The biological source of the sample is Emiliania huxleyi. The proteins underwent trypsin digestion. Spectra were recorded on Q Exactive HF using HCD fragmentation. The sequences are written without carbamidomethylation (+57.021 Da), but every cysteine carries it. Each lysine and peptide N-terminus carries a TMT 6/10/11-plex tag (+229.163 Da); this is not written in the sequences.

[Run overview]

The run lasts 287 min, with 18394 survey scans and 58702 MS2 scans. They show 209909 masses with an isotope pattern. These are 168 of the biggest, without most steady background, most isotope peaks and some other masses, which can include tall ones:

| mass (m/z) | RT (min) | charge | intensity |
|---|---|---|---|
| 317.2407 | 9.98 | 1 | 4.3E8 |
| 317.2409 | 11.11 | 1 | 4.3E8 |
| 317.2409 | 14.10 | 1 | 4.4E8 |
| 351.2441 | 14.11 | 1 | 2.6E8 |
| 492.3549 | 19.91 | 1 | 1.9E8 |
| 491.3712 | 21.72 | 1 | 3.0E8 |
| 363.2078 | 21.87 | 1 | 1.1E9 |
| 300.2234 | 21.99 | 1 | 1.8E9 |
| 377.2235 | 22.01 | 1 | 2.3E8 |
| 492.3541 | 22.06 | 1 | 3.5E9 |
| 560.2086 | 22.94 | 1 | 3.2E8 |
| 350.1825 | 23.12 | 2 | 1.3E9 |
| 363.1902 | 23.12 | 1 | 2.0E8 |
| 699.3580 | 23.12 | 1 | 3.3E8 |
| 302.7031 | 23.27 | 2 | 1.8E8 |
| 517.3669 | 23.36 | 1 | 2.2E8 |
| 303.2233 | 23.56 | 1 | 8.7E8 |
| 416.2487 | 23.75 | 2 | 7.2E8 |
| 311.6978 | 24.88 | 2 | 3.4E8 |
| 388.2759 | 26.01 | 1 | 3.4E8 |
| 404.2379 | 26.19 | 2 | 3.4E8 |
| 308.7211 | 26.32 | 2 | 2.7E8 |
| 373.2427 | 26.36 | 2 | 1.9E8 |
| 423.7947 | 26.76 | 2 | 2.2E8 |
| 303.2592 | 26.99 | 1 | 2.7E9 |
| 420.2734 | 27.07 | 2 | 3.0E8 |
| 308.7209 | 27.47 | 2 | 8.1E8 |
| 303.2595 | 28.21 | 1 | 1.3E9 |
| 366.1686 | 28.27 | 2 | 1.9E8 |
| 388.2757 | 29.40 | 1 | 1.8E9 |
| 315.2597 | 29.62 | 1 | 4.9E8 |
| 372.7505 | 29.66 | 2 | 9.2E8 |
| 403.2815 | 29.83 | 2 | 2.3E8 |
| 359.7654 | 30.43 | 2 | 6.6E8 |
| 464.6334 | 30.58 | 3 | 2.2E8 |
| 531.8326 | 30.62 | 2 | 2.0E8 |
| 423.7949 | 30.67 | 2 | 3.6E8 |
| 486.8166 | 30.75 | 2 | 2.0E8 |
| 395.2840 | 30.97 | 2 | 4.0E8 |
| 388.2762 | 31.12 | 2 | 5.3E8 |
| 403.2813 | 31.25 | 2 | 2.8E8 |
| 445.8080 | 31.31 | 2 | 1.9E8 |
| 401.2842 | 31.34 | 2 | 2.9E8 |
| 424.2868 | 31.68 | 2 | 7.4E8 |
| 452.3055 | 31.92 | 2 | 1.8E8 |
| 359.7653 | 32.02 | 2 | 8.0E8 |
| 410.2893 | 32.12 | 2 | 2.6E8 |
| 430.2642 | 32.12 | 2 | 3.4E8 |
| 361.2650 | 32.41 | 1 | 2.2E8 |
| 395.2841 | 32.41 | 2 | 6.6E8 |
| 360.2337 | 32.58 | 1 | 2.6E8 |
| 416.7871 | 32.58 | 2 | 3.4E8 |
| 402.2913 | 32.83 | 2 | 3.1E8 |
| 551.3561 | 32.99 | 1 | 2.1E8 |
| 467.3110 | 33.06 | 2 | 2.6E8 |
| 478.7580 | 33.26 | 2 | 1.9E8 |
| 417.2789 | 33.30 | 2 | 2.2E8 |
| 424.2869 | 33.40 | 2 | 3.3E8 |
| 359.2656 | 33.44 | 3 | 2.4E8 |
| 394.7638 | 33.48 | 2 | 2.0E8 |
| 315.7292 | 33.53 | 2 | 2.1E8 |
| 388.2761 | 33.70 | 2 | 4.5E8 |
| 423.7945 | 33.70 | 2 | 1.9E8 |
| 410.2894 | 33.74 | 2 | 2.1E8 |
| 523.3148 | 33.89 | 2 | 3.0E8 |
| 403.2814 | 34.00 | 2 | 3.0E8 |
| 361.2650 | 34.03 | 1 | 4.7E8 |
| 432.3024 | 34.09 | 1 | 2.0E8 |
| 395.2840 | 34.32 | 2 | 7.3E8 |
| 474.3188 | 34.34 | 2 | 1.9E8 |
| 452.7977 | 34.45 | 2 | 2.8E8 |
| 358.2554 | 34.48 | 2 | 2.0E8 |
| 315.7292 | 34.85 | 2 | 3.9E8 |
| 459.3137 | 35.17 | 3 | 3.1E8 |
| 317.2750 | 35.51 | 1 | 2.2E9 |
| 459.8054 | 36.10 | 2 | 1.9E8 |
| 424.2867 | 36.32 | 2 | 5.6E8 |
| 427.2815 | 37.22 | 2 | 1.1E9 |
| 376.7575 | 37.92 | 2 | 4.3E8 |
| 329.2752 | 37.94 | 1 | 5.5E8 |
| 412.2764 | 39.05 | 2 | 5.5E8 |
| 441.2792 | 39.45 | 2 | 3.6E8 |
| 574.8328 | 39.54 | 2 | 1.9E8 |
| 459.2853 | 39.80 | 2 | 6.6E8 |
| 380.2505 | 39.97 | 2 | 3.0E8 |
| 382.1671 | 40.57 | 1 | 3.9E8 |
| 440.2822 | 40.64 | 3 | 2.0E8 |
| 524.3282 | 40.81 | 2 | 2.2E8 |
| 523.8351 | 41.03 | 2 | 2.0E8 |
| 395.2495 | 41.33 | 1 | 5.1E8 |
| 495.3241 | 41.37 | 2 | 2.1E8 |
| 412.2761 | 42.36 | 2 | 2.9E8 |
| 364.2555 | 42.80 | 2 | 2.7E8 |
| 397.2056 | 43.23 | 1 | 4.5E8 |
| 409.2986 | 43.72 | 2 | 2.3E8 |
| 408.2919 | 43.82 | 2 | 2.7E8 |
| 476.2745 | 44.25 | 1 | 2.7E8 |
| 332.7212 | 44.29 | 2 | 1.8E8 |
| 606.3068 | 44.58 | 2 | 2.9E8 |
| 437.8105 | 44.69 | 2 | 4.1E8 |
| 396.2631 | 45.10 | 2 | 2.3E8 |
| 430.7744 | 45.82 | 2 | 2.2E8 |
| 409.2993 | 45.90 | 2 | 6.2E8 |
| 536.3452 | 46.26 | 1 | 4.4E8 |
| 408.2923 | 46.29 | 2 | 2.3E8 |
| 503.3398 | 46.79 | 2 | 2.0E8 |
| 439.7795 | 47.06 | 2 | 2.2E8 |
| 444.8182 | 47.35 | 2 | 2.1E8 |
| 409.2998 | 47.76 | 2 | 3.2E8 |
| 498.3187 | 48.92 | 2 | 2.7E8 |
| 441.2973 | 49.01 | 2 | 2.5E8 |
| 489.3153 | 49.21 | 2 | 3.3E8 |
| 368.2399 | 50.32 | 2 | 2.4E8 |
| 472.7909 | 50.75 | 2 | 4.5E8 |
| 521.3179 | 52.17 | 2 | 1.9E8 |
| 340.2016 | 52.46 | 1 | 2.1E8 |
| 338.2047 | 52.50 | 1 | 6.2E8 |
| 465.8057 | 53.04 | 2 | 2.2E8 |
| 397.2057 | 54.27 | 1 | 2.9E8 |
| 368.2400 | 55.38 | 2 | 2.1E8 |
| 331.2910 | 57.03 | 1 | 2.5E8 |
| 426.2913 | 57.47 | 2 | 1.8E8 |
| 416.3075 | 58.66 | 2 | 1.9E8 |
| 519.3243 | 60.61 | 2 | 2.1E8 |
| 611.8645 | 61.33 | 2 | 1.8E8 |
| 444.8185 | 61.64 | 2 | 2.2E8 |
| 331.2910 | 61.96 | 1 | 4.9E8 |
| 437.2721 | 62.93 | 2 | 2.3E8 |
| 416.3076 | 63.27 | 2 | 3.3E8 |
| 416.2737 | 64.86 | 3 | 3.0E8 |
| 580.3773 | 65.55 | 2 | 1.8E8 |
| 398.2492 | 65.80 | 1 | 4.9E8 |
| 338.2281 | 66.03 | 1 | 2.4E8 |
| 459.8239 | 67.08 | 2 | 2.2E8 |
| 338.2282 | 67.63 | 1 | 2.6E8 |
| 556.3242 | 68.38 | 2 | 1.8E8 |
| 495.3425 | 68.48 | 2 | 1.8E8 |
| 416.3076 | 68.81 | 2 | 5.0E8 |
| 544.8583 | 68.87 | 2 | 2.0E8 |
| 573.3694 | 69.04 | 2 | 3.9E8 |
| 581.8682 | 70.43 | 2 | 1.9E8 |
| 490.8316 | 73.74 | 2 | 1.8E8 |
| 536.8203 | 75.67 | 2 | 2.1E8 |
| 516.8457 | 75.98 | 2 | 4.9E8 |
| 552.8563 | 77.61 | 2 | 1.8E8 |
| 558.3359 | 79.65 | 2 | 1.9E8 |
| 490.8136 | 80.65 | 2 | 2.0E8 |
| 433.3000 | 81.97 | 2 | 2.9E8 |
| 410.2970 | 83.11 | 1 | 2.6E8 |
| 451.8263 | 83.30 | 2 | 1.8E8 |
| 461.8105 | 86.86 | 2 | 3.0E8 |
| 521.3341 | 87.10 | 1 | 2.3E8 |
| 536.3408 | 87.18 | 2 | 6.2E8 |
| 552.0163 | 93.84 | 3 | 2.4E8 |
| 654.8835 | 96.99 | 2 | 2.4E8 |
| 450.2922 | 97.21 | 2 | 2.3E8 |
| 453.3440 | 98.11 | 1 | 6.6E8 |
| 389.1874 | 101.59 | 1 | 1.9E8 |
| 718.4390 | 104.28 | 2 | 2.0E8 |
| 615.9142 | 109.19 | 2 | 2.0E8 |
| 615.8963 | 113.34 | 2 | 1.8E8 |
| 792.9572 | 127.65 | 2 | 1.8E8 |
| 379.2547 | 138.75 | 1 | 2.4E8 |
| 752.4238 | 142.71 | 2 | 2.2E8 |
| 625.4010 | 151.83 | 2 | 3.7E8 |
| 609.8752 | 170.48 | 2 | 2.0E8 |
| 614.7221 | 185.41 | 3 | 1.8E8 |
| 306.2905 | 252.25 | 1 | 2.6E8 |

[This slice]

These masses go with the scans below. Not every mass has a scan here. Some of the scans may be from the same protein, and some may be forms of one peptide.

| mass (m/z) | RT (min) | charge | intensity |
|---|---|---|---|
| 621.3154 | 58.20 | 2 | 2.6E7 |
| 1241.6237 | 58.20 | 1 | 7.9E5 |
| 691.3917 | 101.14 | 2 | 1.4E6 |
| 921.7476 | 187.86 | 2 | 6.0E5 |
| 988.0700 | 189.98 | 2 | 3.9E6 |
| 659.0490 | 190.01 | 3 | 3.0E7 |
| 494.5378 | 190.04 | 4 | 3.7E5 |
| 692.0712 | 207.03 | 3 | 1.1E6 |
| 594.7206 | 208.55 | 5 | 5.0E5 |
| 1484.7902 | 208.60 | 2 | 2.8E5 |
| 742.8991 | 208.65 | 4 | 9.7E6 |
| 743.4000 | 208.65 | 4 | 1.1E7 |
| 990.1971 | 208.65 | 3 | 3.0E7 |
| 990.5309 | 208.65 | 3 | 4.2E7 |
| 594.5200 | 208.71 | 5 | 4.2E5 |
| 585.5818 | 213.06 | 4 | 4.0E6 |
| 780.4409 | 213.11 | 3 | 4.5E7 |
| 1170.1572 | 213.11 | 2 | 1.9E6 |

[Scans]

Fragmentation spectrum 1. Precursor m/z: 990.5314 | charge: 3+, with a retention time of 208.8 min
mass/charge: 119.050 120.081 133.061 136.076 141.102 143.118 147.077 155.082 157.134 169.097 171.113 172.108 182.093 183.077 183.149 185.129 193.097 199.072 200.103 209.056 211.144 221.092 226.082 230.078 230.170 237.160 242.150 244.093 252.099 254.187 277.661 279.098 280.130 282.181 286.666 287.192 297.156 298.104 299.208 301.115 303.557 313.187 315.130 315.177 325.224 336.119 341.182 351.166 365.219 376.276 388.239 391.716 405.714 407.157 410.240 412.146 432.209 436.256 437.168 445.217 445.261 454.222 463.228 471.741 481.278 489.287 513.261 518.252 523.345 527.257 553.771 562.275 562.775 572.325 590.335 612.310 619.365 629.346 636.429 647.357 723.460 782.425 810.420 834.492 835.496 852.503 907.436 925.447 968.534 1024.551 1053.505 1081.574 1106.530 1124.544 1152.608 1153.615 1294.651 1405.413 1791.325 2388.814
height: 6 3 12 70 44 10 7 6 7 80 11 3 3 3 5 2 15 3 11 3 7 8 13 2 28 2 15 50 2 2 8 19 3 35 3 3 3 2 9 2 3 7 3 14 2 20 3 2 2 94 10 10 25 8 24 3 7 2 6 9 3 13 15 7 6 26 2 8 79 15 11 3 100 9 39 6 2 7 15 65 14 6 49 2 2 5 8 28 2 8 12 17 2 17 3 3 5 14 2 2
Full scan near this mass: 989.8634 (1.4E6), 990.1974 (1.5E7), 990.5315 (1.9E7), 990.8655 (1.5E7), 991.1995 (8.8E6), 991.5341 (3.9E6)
Plausible peptides:
1. GTTTGYDQAVALPALQAGGDESLFK via the M+1 peak [0.99]
From: Oxygen-evolving enhancer protein 1 of photosystem II (PSBO_2, R1D369)
Fragment ions: 120.08 [imm. F], 136.08 [imm. Y], 141.10 [internal PA-CO], 143.12 [internal AV-CO], 157.13 [internal AL-CO], 169.10 [internal PA], 171.11 [internal AV], 172.11 [internal QA-CO], 183.15 [internal LP-CO], 185.13 [internal AL], 193.10 [internal GY-CO], 200.10 [internal QA], 211.14 [internal LP], 221.09 [internal GY], 230.08 [internal GGD], 230.17 [cleaved tag], 242.15 [internal LQ], 244.09 [internal DQ], 279.10 [internal YD], 282.18 [internal ALP], 287.19 [b1], 301.12 [internal AGGD], 313.19 [internal ALQ], 315.13 [internal DQA], 336.12 [internal GYD], 376.28 [y1], 388.24 [b2], 407.16 [internal YDQ], 410.24 [internal PALQ], 437.17 [internal TGYD], 481.28 [internal PALQA], 489.29 [b3], 523.35 [y2], 572.33 [b4-H2O], 590.34 [b4], 619.37 [a5], 629.35 [b5-H2O], 636.43 [y3], 647.36 [b5], 723.46 [y4], 782.43 [a6], 810.42 [b6], 834.49 [y5-H2O], 835.50 [y5-H2O isotope], 852.50 [y5], 907.44 [b7-H2O], 925.45 [b7], 1024.55 [y7], 1053.51 [b8], 1081.57 [y8], 1106.53 [b9-H2O], 1124.54 [b9], 1152.61 [y9], 1153.62 [y9 isotope], 1294.65 [b11]

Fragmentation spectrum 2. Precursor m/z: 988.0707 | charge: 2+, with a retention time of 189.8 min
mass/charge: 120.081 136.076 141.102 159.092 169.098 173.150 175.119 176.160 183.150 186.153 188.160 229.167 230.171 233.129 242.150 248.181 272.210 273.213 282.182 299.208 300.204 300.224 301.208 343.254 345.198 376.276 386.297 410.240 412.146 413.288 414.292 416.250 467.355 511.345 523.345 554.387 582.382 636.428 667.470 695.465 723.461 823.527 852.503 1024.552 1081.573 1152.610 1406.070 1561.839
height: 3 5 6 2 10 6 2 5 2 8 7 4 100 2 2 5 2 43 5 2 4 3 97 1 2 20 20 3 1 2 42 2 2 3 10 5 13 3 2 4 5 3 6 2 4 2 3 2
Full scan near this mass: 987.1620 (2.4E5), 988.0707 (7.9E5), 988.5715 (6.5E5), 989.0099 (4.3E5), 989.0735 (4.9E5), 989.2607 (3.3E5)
Plausible peptides:
1. ALPALQAGGDESLFK [0.99]
From: Oxygen-evolving enhancer protein 1 of photosystem II (PSBO_2, R1D369)
Fragment ions: 120.08 [imm. F], 141.10 [internal PA-CO], 169.10 [internal PA], 230.17 [cleaved tag], 242.15 [internal LQ], 273.21 [a1], 282.18 [internal LPA], 301.21 [b1], 376.28 [y1], 386.30 [a2], 410.24 [internal PALQ], 414.29 [b2], 511.35 [b3], 523.35 [y2], 554.39 [a4], 582.38 [b4], 636.43 [y3], 667.47 [a5], 695.47 [b5], 723.46 [y4], 823.53 [b6], 852.50 [y5], 1024.55 [y7], 1081.57 [y8], 1152.61 [y9], 1561.84 [y13]

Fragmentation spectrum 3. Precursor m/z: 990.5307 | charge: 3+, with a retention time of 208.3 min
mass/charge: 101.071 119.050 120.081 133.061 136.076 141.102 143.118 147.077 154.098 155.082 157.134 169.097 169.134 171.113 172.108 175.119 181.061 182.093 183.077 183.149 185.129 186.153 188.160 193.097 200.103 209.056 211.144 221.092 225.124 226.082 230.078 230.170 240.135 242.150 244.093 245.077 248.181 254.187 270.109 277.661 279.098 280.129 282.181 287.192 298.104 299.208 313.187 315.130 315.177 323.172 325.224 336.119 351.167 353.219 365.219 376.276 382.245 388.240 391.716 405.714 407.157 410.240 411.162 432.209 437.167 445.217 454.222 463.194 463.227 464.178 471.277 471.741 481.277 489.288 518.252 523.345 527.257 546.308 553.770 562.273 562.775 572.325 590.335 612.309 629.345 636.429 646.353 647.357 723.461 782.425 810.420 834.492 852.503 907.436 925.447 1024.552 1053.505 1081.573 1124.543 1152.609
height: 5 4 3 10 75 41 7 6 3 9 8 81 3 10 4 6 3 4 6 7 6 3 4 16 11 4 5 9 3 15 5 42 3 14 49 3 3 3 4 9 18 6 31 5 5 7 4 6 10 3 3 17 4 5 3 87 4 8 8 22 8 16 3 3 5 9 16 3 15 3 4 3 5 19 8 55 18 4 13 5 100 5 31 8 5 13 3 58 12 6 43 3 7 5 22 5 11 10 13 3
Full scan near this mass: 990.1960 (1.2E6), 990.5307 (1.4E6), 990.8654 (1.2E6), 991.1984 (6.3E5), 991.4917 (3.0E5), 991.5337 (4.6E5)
Plausible peptides:
1. GTTTGYDQAVALPALQAGGDESLFK via the M+1 peak [0.99]
From: Oxygen-evolving enhancer protein 1 of photosystem II (PSBO_2, R1D369)
Fragment ions: 101.07 [imm. Q], 120.08 [imm. F], 136.08 [imm. Y], 230.08 [internal GGD], 230.17 [cleaved tag], 242.15 [internal AVA], 282.18 [internal ALP], 287.19 [b1], 313.19 [internal ALQ], 315.13 [internal DQA], 336.12 [internal GYD], 353.22 [internal ALPA], 376.28 [y1], 388.24 [b2], 407.16 [internal YDQ], 410.24 [internal PALQ], 437.17 [internal TGYD], 464.18 [internal GYDQ], 471.28 [b3-H2O], 481.28 [internal PALQA], 489.29 [b3], 523.35 [y2], 572.33 [b4-H2O], 590.34 [b4], 629.35 [b5-H2O], 636.43 [y3], 647.36 [b5], 723.46 [y4], 782.43 [a6], 810.42 [b6], 834.49 [y5-H2O], 852.50 [y5], 907.44 [b7-H2O], 925.45 [b7], 1024.55 [y7], 1053.51 [b8], 1081.57 [y8], 1124.54 [b9], 1152.61 [y9]

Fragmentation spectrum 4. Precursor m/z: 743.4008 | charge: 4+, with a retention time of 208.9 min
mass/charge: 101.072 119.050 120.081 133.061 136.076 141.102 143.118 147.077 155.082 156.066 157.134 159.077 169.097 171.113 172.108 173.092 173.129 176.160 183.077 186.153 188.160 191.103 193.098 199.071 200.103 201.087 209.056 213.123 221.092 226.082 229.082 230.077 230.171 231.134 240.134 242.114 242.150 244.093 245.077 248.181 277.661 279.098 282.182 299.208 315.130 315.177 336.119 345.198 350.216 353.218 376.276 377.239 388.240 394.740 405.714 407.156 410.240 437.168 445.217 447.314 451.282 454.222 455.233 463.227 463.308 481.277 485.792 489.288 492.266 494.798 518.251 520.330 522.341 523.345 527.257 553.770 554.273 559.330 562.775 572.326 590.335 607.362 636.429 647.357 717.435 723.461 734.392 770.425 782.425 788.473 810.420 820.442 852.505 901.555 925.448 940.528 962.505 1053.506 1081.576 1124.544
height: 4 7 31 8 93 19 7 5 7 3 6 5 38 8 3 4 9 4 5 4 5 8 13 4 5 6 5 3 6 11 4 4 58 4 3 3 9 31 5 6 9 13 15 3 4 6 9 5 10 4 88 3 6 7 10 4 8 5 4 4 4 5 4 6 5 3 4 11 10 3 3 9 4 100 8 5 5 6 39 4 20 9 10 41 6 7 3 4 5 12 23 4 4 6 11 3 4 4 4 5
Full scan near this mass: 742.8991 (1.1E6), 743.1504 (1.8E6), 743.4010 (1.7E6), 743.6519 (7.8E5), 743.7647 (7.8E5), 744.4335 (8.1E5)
Plausible peptides:
1. GTTTGYDQAVALPALQAGGDESLFK via the M+2 peak [0.99]
From: Oxygen-evolving enhancer protein 1 of photosystem II (PSBO_2, R1D369)
Fragment ions: 101.07 [imm. Q], 120.08 [imm. F], 136.08 [imm. Y], 141.10 [internal PA-CO], 143.12 [internal AV-CO], 159.08 [internal TG], 169.10 [internal PA], 171.11 [internal AV], 172.11 [internal QA-CO], 193.10 [internal GY-CO], 200.10 [internal QA], 221.09 [internal GY], 230.08 [internal GGD], 230.17 [cleaved tag], 242.15 [internal LQ], 244.09 [internal DQ], 245.08 [internal DE], 279.10 [internal YD], 282.18 [internal ALP], 315.13 [internal DQA], 336.12 [internal GYD], 353.22 [internal ALPA], 376.28 [y1], 388.24 [b2], 407.16 [internal YDQ], 410.24 [internal PALQ], 437.17 [internal TGYD], 481.28 [internal PALQA], 489.29 [b3], 523.35 [y2], 572.33 [b4-H2O], 590.34 [b4], 636.43 [y3], 647.36 [b5], 723.46 [y4], 782.43 [a6], 810.42 [b6], 852.51 [y5], 925.45 [b7], 1053.51 [b8], 1081.58 [y8], 1124.54 [b9]

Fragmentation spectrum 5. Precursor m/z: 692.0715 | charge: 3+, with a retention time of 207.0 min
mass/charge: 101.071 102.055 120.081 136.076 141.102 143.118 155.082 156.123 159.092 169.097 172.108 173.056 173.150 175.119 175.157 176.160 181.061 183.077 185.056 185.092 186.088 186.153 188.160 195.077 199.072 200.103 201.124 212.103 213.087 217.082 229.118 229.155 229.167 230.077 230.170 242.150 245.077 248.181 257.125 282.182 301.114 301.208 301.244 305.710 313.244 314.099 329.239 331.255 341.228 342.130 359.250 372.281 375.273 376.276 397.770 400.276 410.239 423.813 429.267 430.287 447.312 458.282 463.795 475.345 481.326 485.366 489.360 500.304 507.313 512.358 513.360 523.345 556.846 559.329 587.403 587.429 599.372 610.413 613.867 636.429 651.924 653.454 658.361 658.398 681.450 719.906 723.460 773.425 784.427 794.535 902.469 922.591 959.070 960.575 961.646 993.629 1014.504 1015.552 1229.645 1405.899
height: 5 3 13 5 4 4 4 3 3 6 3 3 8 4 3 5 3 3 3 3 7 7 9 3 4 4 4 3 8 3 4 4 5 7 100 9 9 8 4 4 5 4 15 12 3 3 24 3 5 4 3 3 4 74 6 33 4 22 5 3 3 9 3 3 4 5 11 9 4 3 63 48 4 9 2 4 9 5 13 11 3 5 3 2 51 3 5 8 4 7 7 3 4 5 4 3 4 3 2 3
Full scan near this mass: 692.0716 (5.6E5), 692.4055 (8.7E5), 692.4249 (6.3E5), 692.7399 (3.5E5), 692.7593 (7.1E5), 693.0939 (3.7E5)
Relative to scan 2, the neutral mass is about 99.07 Da heavier. The peaks in common include scan 2's y1, y2, y3 and y4. Shifted by that mass: that scan's b1 to 400.28 (b2 here), b2 to 513.36 (b3 here), b3 to 610.41 (b4 here), b4 to 681.45 (b5 here), b5 to 794.54 (b6 here).
Plausible peptides:
1. VALPALQAGGDESLFK [0.99]
From: Oxygen-evolving enhancer protein 1 of photosystem II (PSBO_2, R1D369)
Fragment ions: 101.07 [imm. Q], 102.06 [imm. E], 120.08 [imm. F], 141.10 [internal PA-CO], 169.10 [internal PA], 172.11 [internal QA-CO], 173.06 [internal GD], 186.09 [internal AGG], 199.07 [internal ES-H2O], 200.10 [internal QA], 201.12 [internal SL], 217.08 [internal ES], 230.08 [internal GGD], 230.17 [cleaved tag], 242.15 [internal LQ], 245.08 [internal DE], 257.13 [internal QAG], 282.18 [internal ALP], 301.11 [internal AGGD], 301.24 [a1], 329.24 [b1], 359.25 [y1-NH3], 372.28 [a2], 376.28 [y1], 400.28 [b2], 410.24 [internal PALQ], 485.37 [a3], 513.36 [b3], 523.35 [y2], 610.41 [b4], 636.43 [y3], 653.45 [a5], 681.45 [b5], 723.46 [y4], 794.54 [b6], 922.59 [b7], 993.63 [b8]

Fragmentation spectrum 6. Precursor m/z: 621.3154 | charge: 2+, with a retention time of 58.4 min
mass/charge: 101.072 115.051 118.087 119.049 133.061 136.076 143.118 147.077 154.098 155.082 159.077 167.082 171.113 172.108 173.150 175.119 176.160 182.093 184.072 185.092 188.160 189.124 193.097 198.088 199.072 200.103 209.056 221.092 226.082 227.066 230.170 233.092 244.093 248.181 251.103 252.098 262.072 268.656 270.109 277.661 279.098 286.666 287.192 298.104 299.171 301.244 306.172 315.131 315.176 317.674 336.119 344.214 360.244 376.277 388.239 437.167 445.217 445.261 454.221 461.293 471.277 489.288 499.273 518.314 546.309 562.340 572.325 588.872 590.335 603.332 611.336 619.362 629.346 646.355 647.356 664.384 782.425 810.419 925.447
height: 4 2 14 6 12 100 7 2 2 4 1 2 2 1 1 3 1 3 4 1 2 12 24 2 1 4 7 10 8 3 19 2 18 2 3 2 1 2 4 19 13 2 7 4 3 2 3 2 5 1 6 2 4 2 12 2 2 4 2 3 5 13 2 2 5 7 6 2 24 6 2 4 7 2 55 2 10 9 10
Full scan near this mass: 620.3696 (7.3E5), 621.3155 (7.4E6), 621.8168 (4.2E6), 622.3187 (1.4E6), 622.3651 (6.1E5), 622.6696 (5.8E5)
Plausible peptides:
1. GTTTGYDQAV [0.99]
From: Oxygen-evolving enhancer protein 1 of photosystem II (PSBO_2, R1D369)
Fragment ions: 101.07 [imm. Q], 118.09 [y1], 136.08 [imm. Y], 159.08 [internal TG], 171.11 [y2-H2O], 172.11 [internal QA-CO], 189.12 [y2], 193.10 [internal GY-CO], 200.10 [internal QA], 221.09 [internal GY], 230.17 [cleaved tag], 244.09 [internal DQ], 251.10 [internal YD-CO], 279.10 [internal YD], 287.19 [b1], 299.17 [y3-H2O], 315.13 [internal DQA], 336.12 [internal GYD], 360.24 [a2], 388.24 [b2], 437.17 [internal TGYD], 461.29 [a3], 471.28 [b3-H2O], 489.29 [b3], 562.34 [a4], 572.33 [b4-H2O], 590.34 [b4], 619.36 [a5], 629.35 [b5-H2O], 647.36 [b5], 782.43 [a6], 810.42 [b6], 925.45 [b7]

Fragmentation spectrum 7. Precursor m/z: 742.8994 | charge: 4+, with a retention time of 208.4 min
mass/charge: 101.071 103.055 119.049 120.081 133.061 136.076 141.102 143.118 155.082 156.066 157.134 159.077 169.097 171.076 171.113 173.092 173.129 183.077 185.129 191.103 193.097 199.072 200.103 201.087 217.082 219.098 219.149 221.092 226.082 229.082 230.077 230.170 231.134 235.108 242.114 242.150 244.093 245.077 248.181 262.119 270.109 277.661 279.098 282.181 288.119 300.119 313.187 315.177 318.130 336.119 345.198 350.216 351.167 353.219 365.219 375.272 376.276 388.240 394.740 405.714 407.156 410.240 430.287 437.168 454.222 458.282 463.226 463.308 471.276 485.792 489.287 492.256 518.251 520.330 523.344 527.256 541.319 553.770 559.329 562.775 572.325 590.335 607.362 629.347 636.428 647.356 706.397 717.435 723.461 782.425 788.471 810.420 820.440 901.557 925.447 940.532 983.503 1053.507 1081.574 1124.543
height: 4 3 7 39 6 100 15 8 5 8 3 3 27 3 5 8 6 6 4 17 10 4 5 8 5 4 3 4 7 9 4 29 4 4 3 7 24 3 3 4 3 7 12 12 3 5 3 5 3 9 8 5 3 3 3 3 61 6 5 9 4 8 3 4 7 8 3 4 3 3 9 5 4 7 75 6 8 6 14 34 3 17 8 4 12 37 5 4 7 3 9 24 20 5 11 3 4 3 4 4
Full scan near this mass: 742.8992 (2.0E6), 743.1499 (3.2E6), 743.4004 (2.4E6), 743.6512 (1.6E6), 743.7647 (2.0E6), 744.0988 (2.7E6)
Relative to scan 5, the neutral mass is about 894.38 Da heavier. The peaks in common include scan 5's y1, y2, y3 and y4.
Plausible peptides:
1. GTTTGYDQAVALPALQAGGDESLFK [0.99]
From: Oxygen-evolving enhancer protein 1 of photosystem II (PSBO_2, R1D369)
Fragment ions: 101.07 [imm. Q], 120.08 [imm. F], 136.08 [imm. Y], 141.10 [internal PA-CO], 143.12 [internal AV-CO], 157.13 [internal AL-CO], 159.08 [internal TG], 169.10 [internal PA], 171.11 [internal AV], 185.13 [internal AL], 193.10 [internal GY-CO], 199.07 [internal ES-H2O], 200.10 [internal QA], 217.08 [internal ES], 221.09 [internal GY], 230.08 [internal GGD], 230.17 [cleaved tag], 242.15 [internal LQ], 244.09 [internal DQ], 245.08 [internal DE], 279.10 [internal YD], 282.18 [internal ALP], 313.19 [internal ALQ], 336.12 [internal GYD], 353.22 [internal ALPA], 376.28 [y1], 388.24 [b2], 407.16 [internal YDQ], 410.24 [internal PALQ], 437.17 [internal TGYD], 471.28 [b3-H2O], 489.29 [b3], 523.34 [y2], 572.33 [b4-H2O], 590.34 [b4], 629.35 [b5-H2O], 636.43 [y3], 647.36 [b5], 723.46 [y4], 782.43 [a6], 810.42 [b6], 925.45 [b7], 1053.51 [b8], 1081.57 [y8], 1124.54 [b9]

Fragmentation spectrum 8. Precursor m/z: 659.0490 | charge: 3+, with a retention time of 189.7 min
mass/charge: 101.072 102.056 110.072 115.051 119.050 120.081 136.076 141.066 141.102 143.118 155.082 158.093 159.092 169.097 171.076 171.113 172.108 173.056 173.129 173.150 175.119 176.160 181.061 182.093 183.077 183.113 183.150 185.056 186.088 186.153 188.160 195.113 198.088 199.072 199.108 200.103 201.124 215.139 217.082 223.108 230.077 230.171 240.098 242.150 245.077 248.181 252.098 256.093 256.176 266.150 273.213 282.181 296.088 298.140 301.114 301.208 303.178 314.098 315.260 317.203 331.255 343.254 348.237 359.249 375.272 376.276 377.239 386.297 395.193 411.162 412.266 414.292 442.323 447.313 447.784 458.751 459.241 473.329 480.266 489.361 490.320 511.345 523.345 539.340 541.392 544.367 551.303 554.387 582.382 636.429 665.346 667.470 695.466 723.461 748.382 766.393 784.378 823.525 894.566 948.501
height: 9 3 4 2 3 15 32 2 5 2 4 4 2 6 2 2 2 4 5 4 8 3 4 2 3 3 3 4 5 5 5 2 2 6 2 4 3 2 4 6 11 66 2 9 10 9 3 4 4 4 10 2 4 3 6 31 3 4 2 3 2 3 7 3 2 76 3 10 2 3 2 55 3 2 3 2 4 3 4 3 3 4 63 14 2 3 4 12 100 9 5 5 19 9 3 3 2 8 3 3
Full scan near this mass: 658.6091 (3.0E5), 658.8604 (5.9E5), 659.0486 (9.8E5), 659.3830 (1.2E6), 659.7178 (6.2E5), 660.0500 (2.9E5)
Same neutral mass as scan 2, in a different charge state and at about the same time. The peaks in common include that scan's b3, b4, b5, b6, y1, y2, y3 and y4.
Plausible peptides:
1. ALPALQAGGDESLFK [0.99]
From: Oxygen-evolving enhancer protein 1 of photosystem II (PSBO_2, R1D369)
Fragment ions: 101.07 [imm. Q], 102.06 [imm. E], 115.05 [internal GG], 120.08 [imm. F], 141.10 [internal PA-CO], 169.10 [internal PA], 172.11 [internal QA-CO], 173.06 [internal GD], 173.13 [internal SL-CO], 183.11 [internal SL-H2O], 186.09 [internal AGG], 199.07 [internal ES-H2O], 200.10 [internal QA], 201.12 [internal SL], 217.08 [internal ES], 230.08 [internal GGD], 230.17 [cleaved tag], 242.15 [internal LQ], 245.08 [internal DE], 273.21 [a1], 282.18 [internal LPA], 301.11 [internal AGGD], 301.21 [b1], 359.25 [y1-NH3], 376.28 [y1], 386.30 [a2], 414.29 [b2], 511.35 [b3], 523.35 [y2], 554.39 [a4], 582.38 [b4], 636.43 [y3], 667.47 [a5], 695.47 [b5], 723.46 [y4], 823.53 [b6], 894.57 [b7]

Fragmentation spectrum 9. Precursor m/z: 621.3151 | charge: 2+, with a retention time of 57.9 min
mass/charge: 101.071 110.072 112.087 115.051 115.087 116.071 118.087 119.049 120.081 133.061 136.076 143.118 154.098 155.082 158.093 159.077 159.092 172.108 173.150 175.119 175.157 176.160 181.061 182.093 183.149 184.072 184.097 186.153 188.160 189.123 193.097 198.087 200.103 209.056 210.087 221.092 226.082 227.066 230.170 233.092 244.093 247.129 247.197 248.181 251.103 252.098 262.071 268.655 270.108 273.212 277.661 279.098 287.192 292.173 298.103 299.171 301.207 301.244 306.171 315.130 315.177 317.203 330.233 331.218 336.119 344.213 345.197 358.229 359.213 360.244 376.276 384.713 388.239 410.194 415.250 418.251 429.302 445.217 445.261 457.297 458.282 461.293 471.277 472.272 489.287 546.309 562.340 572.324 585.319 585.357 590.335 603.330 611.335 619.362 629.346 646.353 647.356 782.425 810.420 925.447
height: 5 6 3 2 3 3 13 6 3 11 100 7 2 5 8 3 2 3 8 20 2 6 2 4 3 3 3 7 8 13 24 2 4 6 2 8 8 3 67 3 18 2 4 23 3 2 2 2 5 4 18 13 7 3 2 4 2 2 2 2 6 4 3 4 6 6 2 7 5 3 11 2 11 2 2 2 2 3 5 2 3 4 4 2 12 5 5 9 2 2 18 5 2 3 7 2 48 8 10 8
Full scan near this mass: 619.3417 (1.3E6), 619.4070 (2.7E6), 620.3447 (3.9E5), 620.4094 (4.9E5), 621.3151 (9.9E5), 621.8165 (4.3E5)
The same precursor as scan 6. Shared peaks include scan 6's b2, b3, b4, b5, b6, b7, y1 and y2.
Plausible peptides:
1. GTTTGYDQAV [0.99]
From: Oxygen-evolving enhancer protein 1 of photosystem II (PSBO_2, R1D369)
Fragment ions: 101.07 [imm. Q], 118.09 [y1], 136.08 [imm. Y], 189.12 [y2], 230.17 [cleaved tag], 287.19 [b1], 299.17 [y3-H2O], 315.13 [internal DQA], 336.12 [internal GYD], 360.24 [a2], 388.24 [b2], 461.29 [a3], 471.28 [b3-H2O], 489.29 [b3], 562.34 [a4], 572.32 [b4-H2O], 590.34 [b4], 619.36 [a5], 629.35 [b5-H2O], 647.36 [b5], 782.43 [a6], 810.42 [b6], 925.45 [b7]

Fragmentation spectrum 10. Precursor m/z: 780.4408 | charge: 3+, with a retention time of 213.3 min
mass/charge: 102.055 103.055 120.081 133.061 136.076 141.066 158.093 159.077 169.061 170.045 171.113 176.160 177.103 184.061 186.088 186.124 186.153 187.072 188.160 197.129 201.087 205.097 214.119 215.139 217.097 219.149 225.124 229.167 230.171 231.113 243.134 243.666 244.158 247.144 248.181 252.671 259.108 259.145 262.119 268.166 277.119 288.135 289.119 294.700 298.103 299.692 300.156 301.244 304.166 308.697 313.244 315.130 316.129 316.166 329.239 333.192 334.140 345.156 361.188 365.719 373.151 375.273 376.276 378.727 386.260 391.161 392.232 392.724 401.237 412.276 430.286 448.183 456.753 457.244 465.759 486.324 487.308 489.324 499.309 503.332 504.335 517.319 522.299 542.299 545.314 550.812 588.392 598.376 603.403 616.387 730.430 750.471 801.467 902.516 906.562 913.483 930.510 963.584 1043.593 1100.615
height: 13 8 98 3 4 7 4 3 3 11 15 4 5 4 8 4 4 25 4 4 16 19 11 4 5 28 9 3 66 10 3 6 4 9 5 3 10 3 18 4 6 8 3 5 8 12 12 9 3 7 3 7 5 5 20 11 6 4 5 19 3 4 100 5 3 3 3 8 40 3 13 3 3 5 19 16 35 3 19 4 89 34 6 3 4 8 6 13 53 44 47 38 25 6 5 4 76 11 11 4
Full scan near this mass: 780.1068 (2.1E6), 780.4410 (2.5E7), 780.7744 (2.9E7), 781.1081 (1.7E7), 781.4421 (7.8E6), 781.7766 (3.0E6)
Plausible peptides:
1. VTSVNAELGEFGGVFVQK [0.99]
From: Oxygen-evolving enhancer protein 1 of photosystem II (PSBO_2, R1D369)
Fragment ions: 102.06 [imm. E], 120.08 [imm. F], 158.09 [internal NA-CO], 159.08 [internal GE-CO], 169.06 [internal GE-H2O], 171.11 [internal LG], 177.10 [internal FG-CO], 186.09 [internal NA], 186.12 [internal VN-CO], 187.07 [internal GE], 201.09 [internal AE], 205.10 [internal FG], 214.12 [internal VN], 215.14 [internal EL-CO], 219.15 [internal VF-CO], 225.12 [internal EL-H2O], 230.17 [cleaved tag], 243.13 [internal EL], 244.16 [y2-NH3(2+)], 247.14 [internal VF], 252.67 [y2(2+)], 259.11 [internal EF-H2O], 262.12 [internal FGG], 277.12 [internal EF], 300.16 [internal ELG], 301.24 [a1], 304.17 [internal GVF], 315.13 [internal NAE], 316.13 [internal GEF-H2O], 329.24 [b1], 334.14 [internal GEF], 361.19 [internal FGGV], 376.28 [y1], 391.16 [internal GEFG], 412.28 [b2-H2O], 430.29 [b2], 486.32 [y2-H2O], 487.31 [y2-NH3], 489.32 [a3], 499.31 [b3-H2O], 504.34 [y2], 517.32 [b3], 588.39 [a4], 598.38 [b4-H2O], 603.40 [y3], 616.39 [b4], 730.43 [b5], 750.47 [y4], 801.47 [b6], 902.52 [a7], 906.56 [y6], 913.48 [b7-NH3], 930.51 [b7], 963.58 [y7], 1043.59 [b8], 1100.62 [b9]

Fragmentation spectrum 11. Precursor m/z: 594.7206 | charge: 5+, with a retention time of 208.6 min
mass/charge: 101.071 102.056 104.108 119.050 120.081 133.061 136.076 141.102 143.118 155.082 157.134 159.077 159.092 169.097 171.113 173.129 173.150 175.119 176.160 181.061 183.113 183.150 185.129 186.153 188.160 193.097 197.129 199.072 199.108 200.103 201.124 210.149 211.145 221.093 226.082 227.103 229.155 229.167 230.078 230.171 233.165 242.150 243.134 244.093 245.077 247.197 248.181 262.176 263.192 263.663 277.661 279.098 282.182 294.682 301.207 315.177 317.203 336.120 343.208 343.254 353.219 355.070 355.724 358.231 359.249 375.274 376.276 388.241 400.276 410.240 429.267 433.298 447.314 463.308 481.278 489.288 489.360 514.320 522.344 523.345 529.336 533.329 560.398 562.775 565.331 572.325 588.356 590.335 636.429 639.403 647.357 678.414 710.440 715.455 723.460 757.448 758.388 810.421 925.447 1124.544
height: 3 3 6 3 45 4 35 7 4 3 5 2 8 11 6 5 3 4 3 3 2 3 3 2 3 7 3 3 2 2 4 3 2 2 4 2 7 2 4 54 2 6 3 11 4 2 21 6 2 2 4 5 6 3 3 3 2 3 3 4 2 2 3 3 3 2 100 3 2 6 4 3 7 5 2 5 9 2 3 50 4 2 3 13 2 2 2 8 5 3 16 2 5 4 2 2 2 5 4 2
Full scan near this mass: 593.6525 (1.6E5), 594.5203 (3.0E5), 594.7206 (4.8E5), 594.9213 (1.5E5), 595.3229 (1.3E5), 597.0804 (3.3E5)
Plausible peptides:
1. GTTTGYDQAVALPALQAGGDESLFK via the M+1 peak [0.90]
From: Oxygen-evolving enhancer protein 1 of photosystem II (PSBO_2, R1D369)
Fragment ions: 101.07 [imm. Q], 102.06 [imm. E], 120.08 [imm. F], 136.08 [imm. Y], 141.10 [internal PA-CO], 143.12 [internal AV-CO], 157.13 [internal AL-CO], 159.08 [internal TG], 169.10 [internal PA], 171.11 [internal AV], 173.13 [internal SL-CO], 183.11 [internal SL-H2O], 183.15 [internal LP-CO], 185.13 [internal AL], 193.10 [internal GY-CO], 200.10 [internal QA], 201.12 [internal SL], 211.15 [internal LP], 221.09 [internal GY], 230.08 [internal GGD], 230.17 [cleaved tag], 242.15 [internal LQ], 244.09 [internal DQ], 245.08 [internal DE], 262.18 [y2(2+)], 279.10 [internal YD], 282.18 [internal ALP], 336.12 [internal GYD], 353.22 [internal ALPA], 359.25 [y1-NH3], 376.28 [y1], 388.24 [b2], 410.24 [internal PALQ], 481.28 [internal PALQA], 489.29 [b3], 523.35 [y2], 572.33 [b4-H2O], 590.34 [b4], 636.43 [y3], 647.36 [b5], 723.46 [y4], 810.42 [b6], 925.45 [b7], 1124.54 [b9]

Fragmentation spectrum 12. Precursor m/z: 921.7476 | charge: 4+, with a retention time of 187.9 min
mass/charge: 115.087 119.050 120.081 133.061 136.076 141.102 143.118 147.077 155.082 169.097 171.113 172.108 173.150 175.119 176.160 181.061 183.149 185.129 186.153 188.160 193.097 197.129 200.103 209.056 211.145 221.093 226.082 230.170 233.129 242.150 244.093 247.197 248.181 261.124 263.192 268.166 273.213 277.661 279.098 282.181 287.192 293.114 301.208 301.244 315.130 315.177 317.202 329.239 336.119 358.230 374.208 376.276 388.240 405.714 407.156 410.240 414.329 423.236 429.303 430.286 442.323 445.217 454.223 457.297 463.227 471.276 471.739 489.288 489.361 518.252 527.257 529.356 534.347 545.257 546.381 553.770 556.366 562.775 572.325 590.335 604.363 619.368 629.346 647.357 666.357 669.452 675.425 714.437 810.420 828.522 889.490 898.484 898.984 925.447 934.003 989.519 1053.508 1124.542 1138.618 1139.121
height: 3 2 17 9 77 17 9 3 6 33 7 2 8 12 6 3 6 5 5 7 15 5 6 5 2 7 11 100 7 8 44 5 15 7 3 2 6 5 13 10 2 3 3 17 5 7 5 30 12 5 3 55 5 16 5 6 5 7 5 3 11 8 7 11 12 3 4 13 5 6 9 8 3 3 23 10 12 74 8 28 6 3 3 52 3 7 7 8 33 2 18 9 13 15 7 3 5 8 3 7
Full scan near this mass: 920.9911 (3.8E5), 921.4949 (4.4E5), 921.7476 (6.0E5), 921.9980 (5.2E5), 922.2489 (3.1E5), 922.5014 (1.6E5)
Plausible peptides:
1. GTTTGYDQAVALPALQAGGDESLFKENNK via the M+1 peak [0.99]
From: Oxygen-evolving enhancer protein 1 of photosystem II (PSBO_2, R1D369)
Fragment ions: 120.08 [imm. F], 136.08 [imm. Y], 230.17 [cleaved tag], 242.15 [internal AVA], 282.18 [internal ALP], 287.19 [b1], 315.13 [internal DQA], 336.12 [internal GYD], 376.28 [y1], 388.24 [b2], 407.16 [internal YDQ], 410.24 [internal PALQ], 471.28 [b3-H2O], 489.29 [b3], 572.33 [b4-H2O], 590.34 [b4], 604.36 [y3], 619.37 [y6(2+)], 629.35 [b5-H2O], 647.36 [b5], 810.42 [b6], 898.48 [y12(2+)], 898.98 [y12(2+) isotope], 925.45 [b7], 934.00 [y13(2+)], 989.52 [y14-NH3(2+)], 1053.51 [b8], 1124.54 [b9], 1138.62 [y17(2+)], 1139.12 [y17(2+) isotope]

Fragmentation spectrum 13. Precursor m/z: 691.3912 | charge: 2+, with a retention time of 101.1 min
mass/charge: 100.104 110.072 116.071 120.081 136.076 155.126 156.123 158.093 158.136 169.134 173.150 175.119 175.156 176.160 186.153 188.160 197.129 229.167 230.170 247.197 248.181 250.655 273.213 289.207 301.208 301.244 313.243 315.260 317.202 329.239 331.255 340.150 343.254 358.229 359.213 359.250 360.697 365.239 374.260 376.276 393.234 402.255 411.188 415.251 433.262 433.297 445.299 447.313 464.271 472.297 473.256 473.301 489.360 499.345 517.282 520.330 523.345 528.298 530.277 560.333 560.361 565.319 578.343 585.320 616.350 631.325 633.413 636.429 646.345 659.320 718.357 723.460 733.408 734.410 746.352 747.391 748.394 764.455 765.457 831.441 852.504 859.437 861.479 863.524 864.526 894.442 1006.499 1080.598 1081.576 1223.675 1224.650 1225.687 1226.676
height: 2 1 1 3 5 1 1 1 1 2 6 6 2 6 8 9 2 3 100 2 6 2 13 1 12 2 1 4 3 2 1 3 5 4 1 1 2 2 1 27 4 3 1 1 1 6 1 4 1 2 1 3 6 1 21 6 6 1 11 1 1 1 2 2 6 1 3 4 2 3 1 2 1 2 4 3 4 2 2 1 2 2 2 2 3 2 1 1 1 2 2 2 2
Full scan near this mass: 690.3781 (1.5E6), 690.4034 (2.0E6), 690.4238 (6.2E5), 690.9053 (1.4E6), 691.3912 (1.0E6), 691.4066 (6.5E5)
Compared with scan 8, the neutral mass is about 593.36 Da lighter. The peaks in common include scan 8's b1, y1, y2, y3 and y4.
Plausible peptides:
1. AGGDESLFK [0.99]
From: Oxygen-evolving enhancer protein 1 of photosystem II (PSBO_2, R1D369)
Fragment ions: 120.08 [imm. F], 230.17 [cleaved tag], 273.21 [a1], 301.21 [b1], 358.23 [b2], 359.25 [y1-NH3], 376.28 [y1], 415.25 [b3], 523.35 [y2], 530.28 [b4], 631.33 [a5], 636.43 [y3], 659.32 [b5], 718.36 [a6], 723.46 [y4], 746.35 [b6], 831.44 [a7], 852.50 [y5], 859.44 [b7], 1006.50 [b8], 1081.58 [y8]

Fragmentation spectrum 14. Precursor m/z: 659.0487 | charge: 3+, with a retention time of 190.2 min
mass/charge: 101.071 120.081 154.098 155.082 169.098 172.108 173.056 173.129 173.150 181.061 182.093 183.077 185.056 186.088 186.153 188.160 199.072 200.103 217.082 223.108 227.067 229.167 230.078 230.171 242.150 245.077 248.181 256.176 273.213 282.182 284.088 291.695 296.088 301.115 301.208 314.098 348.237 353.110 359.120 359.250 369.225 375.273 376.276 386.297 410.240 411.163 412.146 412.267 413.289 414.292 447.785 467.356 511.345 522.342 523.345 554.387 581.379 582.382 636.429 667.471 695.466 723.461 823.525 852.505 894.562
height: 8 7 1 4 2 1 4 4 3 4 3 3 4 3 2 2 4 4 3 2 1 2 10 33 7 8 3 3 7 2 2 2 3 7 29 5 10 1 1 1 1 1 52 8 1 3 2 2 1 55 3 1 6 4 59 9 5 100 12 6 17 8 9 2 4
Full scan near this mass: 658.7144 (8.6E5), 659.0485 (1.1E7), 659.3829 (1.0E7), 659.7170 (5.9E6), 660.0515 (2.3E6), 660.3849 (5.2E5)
The same precursor as scan 8. Shared peaks include that scan's b4, b5, b6, b7, y1, y2, y3 and y4.
Plausible peptides:
1. ALPALQAGGDESLFK [0.99]
From: Oxygen-evolving enhancer protein 1 of photosystem II (PSBO_2, R1D369)
Fragment ions: 101.07 [imm. Q], 120.08 [imm. F], 169.10 [internal PA], 172.11 [internal QA-CO], 173.06 [internal GD], 186.09 [internal AGG], 199.07 [internal ES-H2O], 200.10 [internal QA], 217.08 [internal ES], 227.07 [internal DE-H2O], 230.08 [internal GGD], 230.17 [cleaved tag], 242.15 [internal LQ], 245.08 [internal DE], 273.21 [a1], 282.18 [internal LPA], 301.12 [internal AGGD], 301.21 [b1], 359.12 [internal GGDE], 359.25 [y1-NH3], 376.28 [y1], 386.30 [a2], 410.24 [internal PALQ], 414.29 [b2], 511.35 [b3], 523.35 [y2], 554.39 [a4], 582.38 [b4], 636.43 [y3], 667.47 [a5], 695.47 [b5], 723.46 [y4], 823.53 [b6], 852.51 [y5], 894.56 [b7]

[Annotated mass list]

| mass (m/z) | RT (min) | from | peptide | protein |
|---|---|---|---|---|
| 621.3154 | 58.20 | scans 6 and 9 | GTTTGYDQAV | Oxygen-evolving enhancer protein 1 of photosystem II (R1D369) |
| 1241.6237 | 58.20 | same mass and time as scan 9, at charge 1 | GTTTGYDQAV | Oxygen-evolving enhancer protein 1 of photosystem II (R1D369) |
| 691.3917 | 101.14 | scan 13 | AGGDESLFK | Oxygen-evolving enhancer protein 1 of photosystem II (R1D369) |
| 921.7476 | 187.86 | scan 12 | GTTTGYDQAVALPALQAGGDESLFKENNK via the M+1 peak | Oxygen-evolving enhancer protein 1 of photosystem II (R1D369) |
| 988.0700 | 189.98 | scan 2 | ALPALQAGGDESLFK | Oxygen-evolving enhancer protein 1 of photosystem II (R1D369) |
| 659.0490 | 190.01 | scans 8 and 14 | ALPALQAGGDESLFK | Oxygen-evolving enhancer protein 1 of photosystem II (R1D369) |
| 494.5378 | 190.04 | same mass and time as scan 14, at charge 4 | ALPALQAGGDESLFK | Oxygen-evolving enhancer protein 1 of photosystem II (R1D369) |
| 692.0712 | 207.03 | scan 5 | VALPALQAGGDESLFK | Oxygen-evolving enhancer protein 1 of photosystem II (R1D369) |
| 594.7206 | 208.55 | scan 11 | GTTTGYDQAVALPALQAGGDESLFK via the M+1 peak | Oxygen-evolving enhancer protein 1 of photosystem II (R1D369) |
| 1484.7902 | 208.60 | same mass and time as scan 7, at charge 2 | GTTTGYDQAVALPALQAGGDESLFK | Oxygen-evolving enhancer protein 1 of photosystem II (R1D369) |
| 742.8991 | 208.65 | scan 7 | GTTTGYDQAVALPALQAGGDESLFK | Oxygen-evolving enhancer protein 1 of photosystem II (R1D369) |
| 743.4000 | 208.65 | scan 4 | GTTTGYDQAVALPALQAGGDESLFK via the M+2 peak | Oxygen-evolving enhancer protein 1 of photosystem II (R1D369) |
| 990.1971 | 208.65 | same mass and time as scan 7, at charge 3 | GTTTGYDQAVALPALQAGGDESLFK | Oxygen-evolving enhancer protein 1 of photosystem II (R1D369) |
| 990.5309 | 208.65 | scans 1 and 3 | GTTTGYDQAVALPALQAGGDESLFK via the M+1 peak | Oxygen-evolving enhancer protein 1 of photosystem II (R1D369) |
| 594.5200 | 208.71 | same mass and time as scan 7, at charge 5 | GTTTGYDQAVALPALQAGGDESLFK | Oxygen-evolving enhancer protein 1 of photosystem II (R1D369) |
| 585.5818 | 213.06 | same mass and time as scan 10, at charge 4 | VTSVNAELGEFGGVFVQK | Oxygen-evolving enhancer protein 1 of photosystem II (R1D369) |
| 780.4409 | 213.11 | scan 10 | VTSVNAELGEFGGVFVQK | Oxygen-evolving enhancer protein 1 of photosystem II (R1D369) |
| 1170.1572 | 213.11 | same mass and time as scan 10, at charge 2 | VTSVNAELGEFGGVFVQK | Oxygen-evolving enhancer protein 1 of photosystem II (R1D369) |

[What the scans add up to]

- Scans 1, 2, 3, 4, 5, 6, 7, 8, 9, 10, 11, 12, 13 and 14: 7 peptides of Oxygen-evolving enhancer protein 1 of photosystem II (PSBO_2, R1D369). These scans cover residues 228-256 and 269-286 of its 314 residues.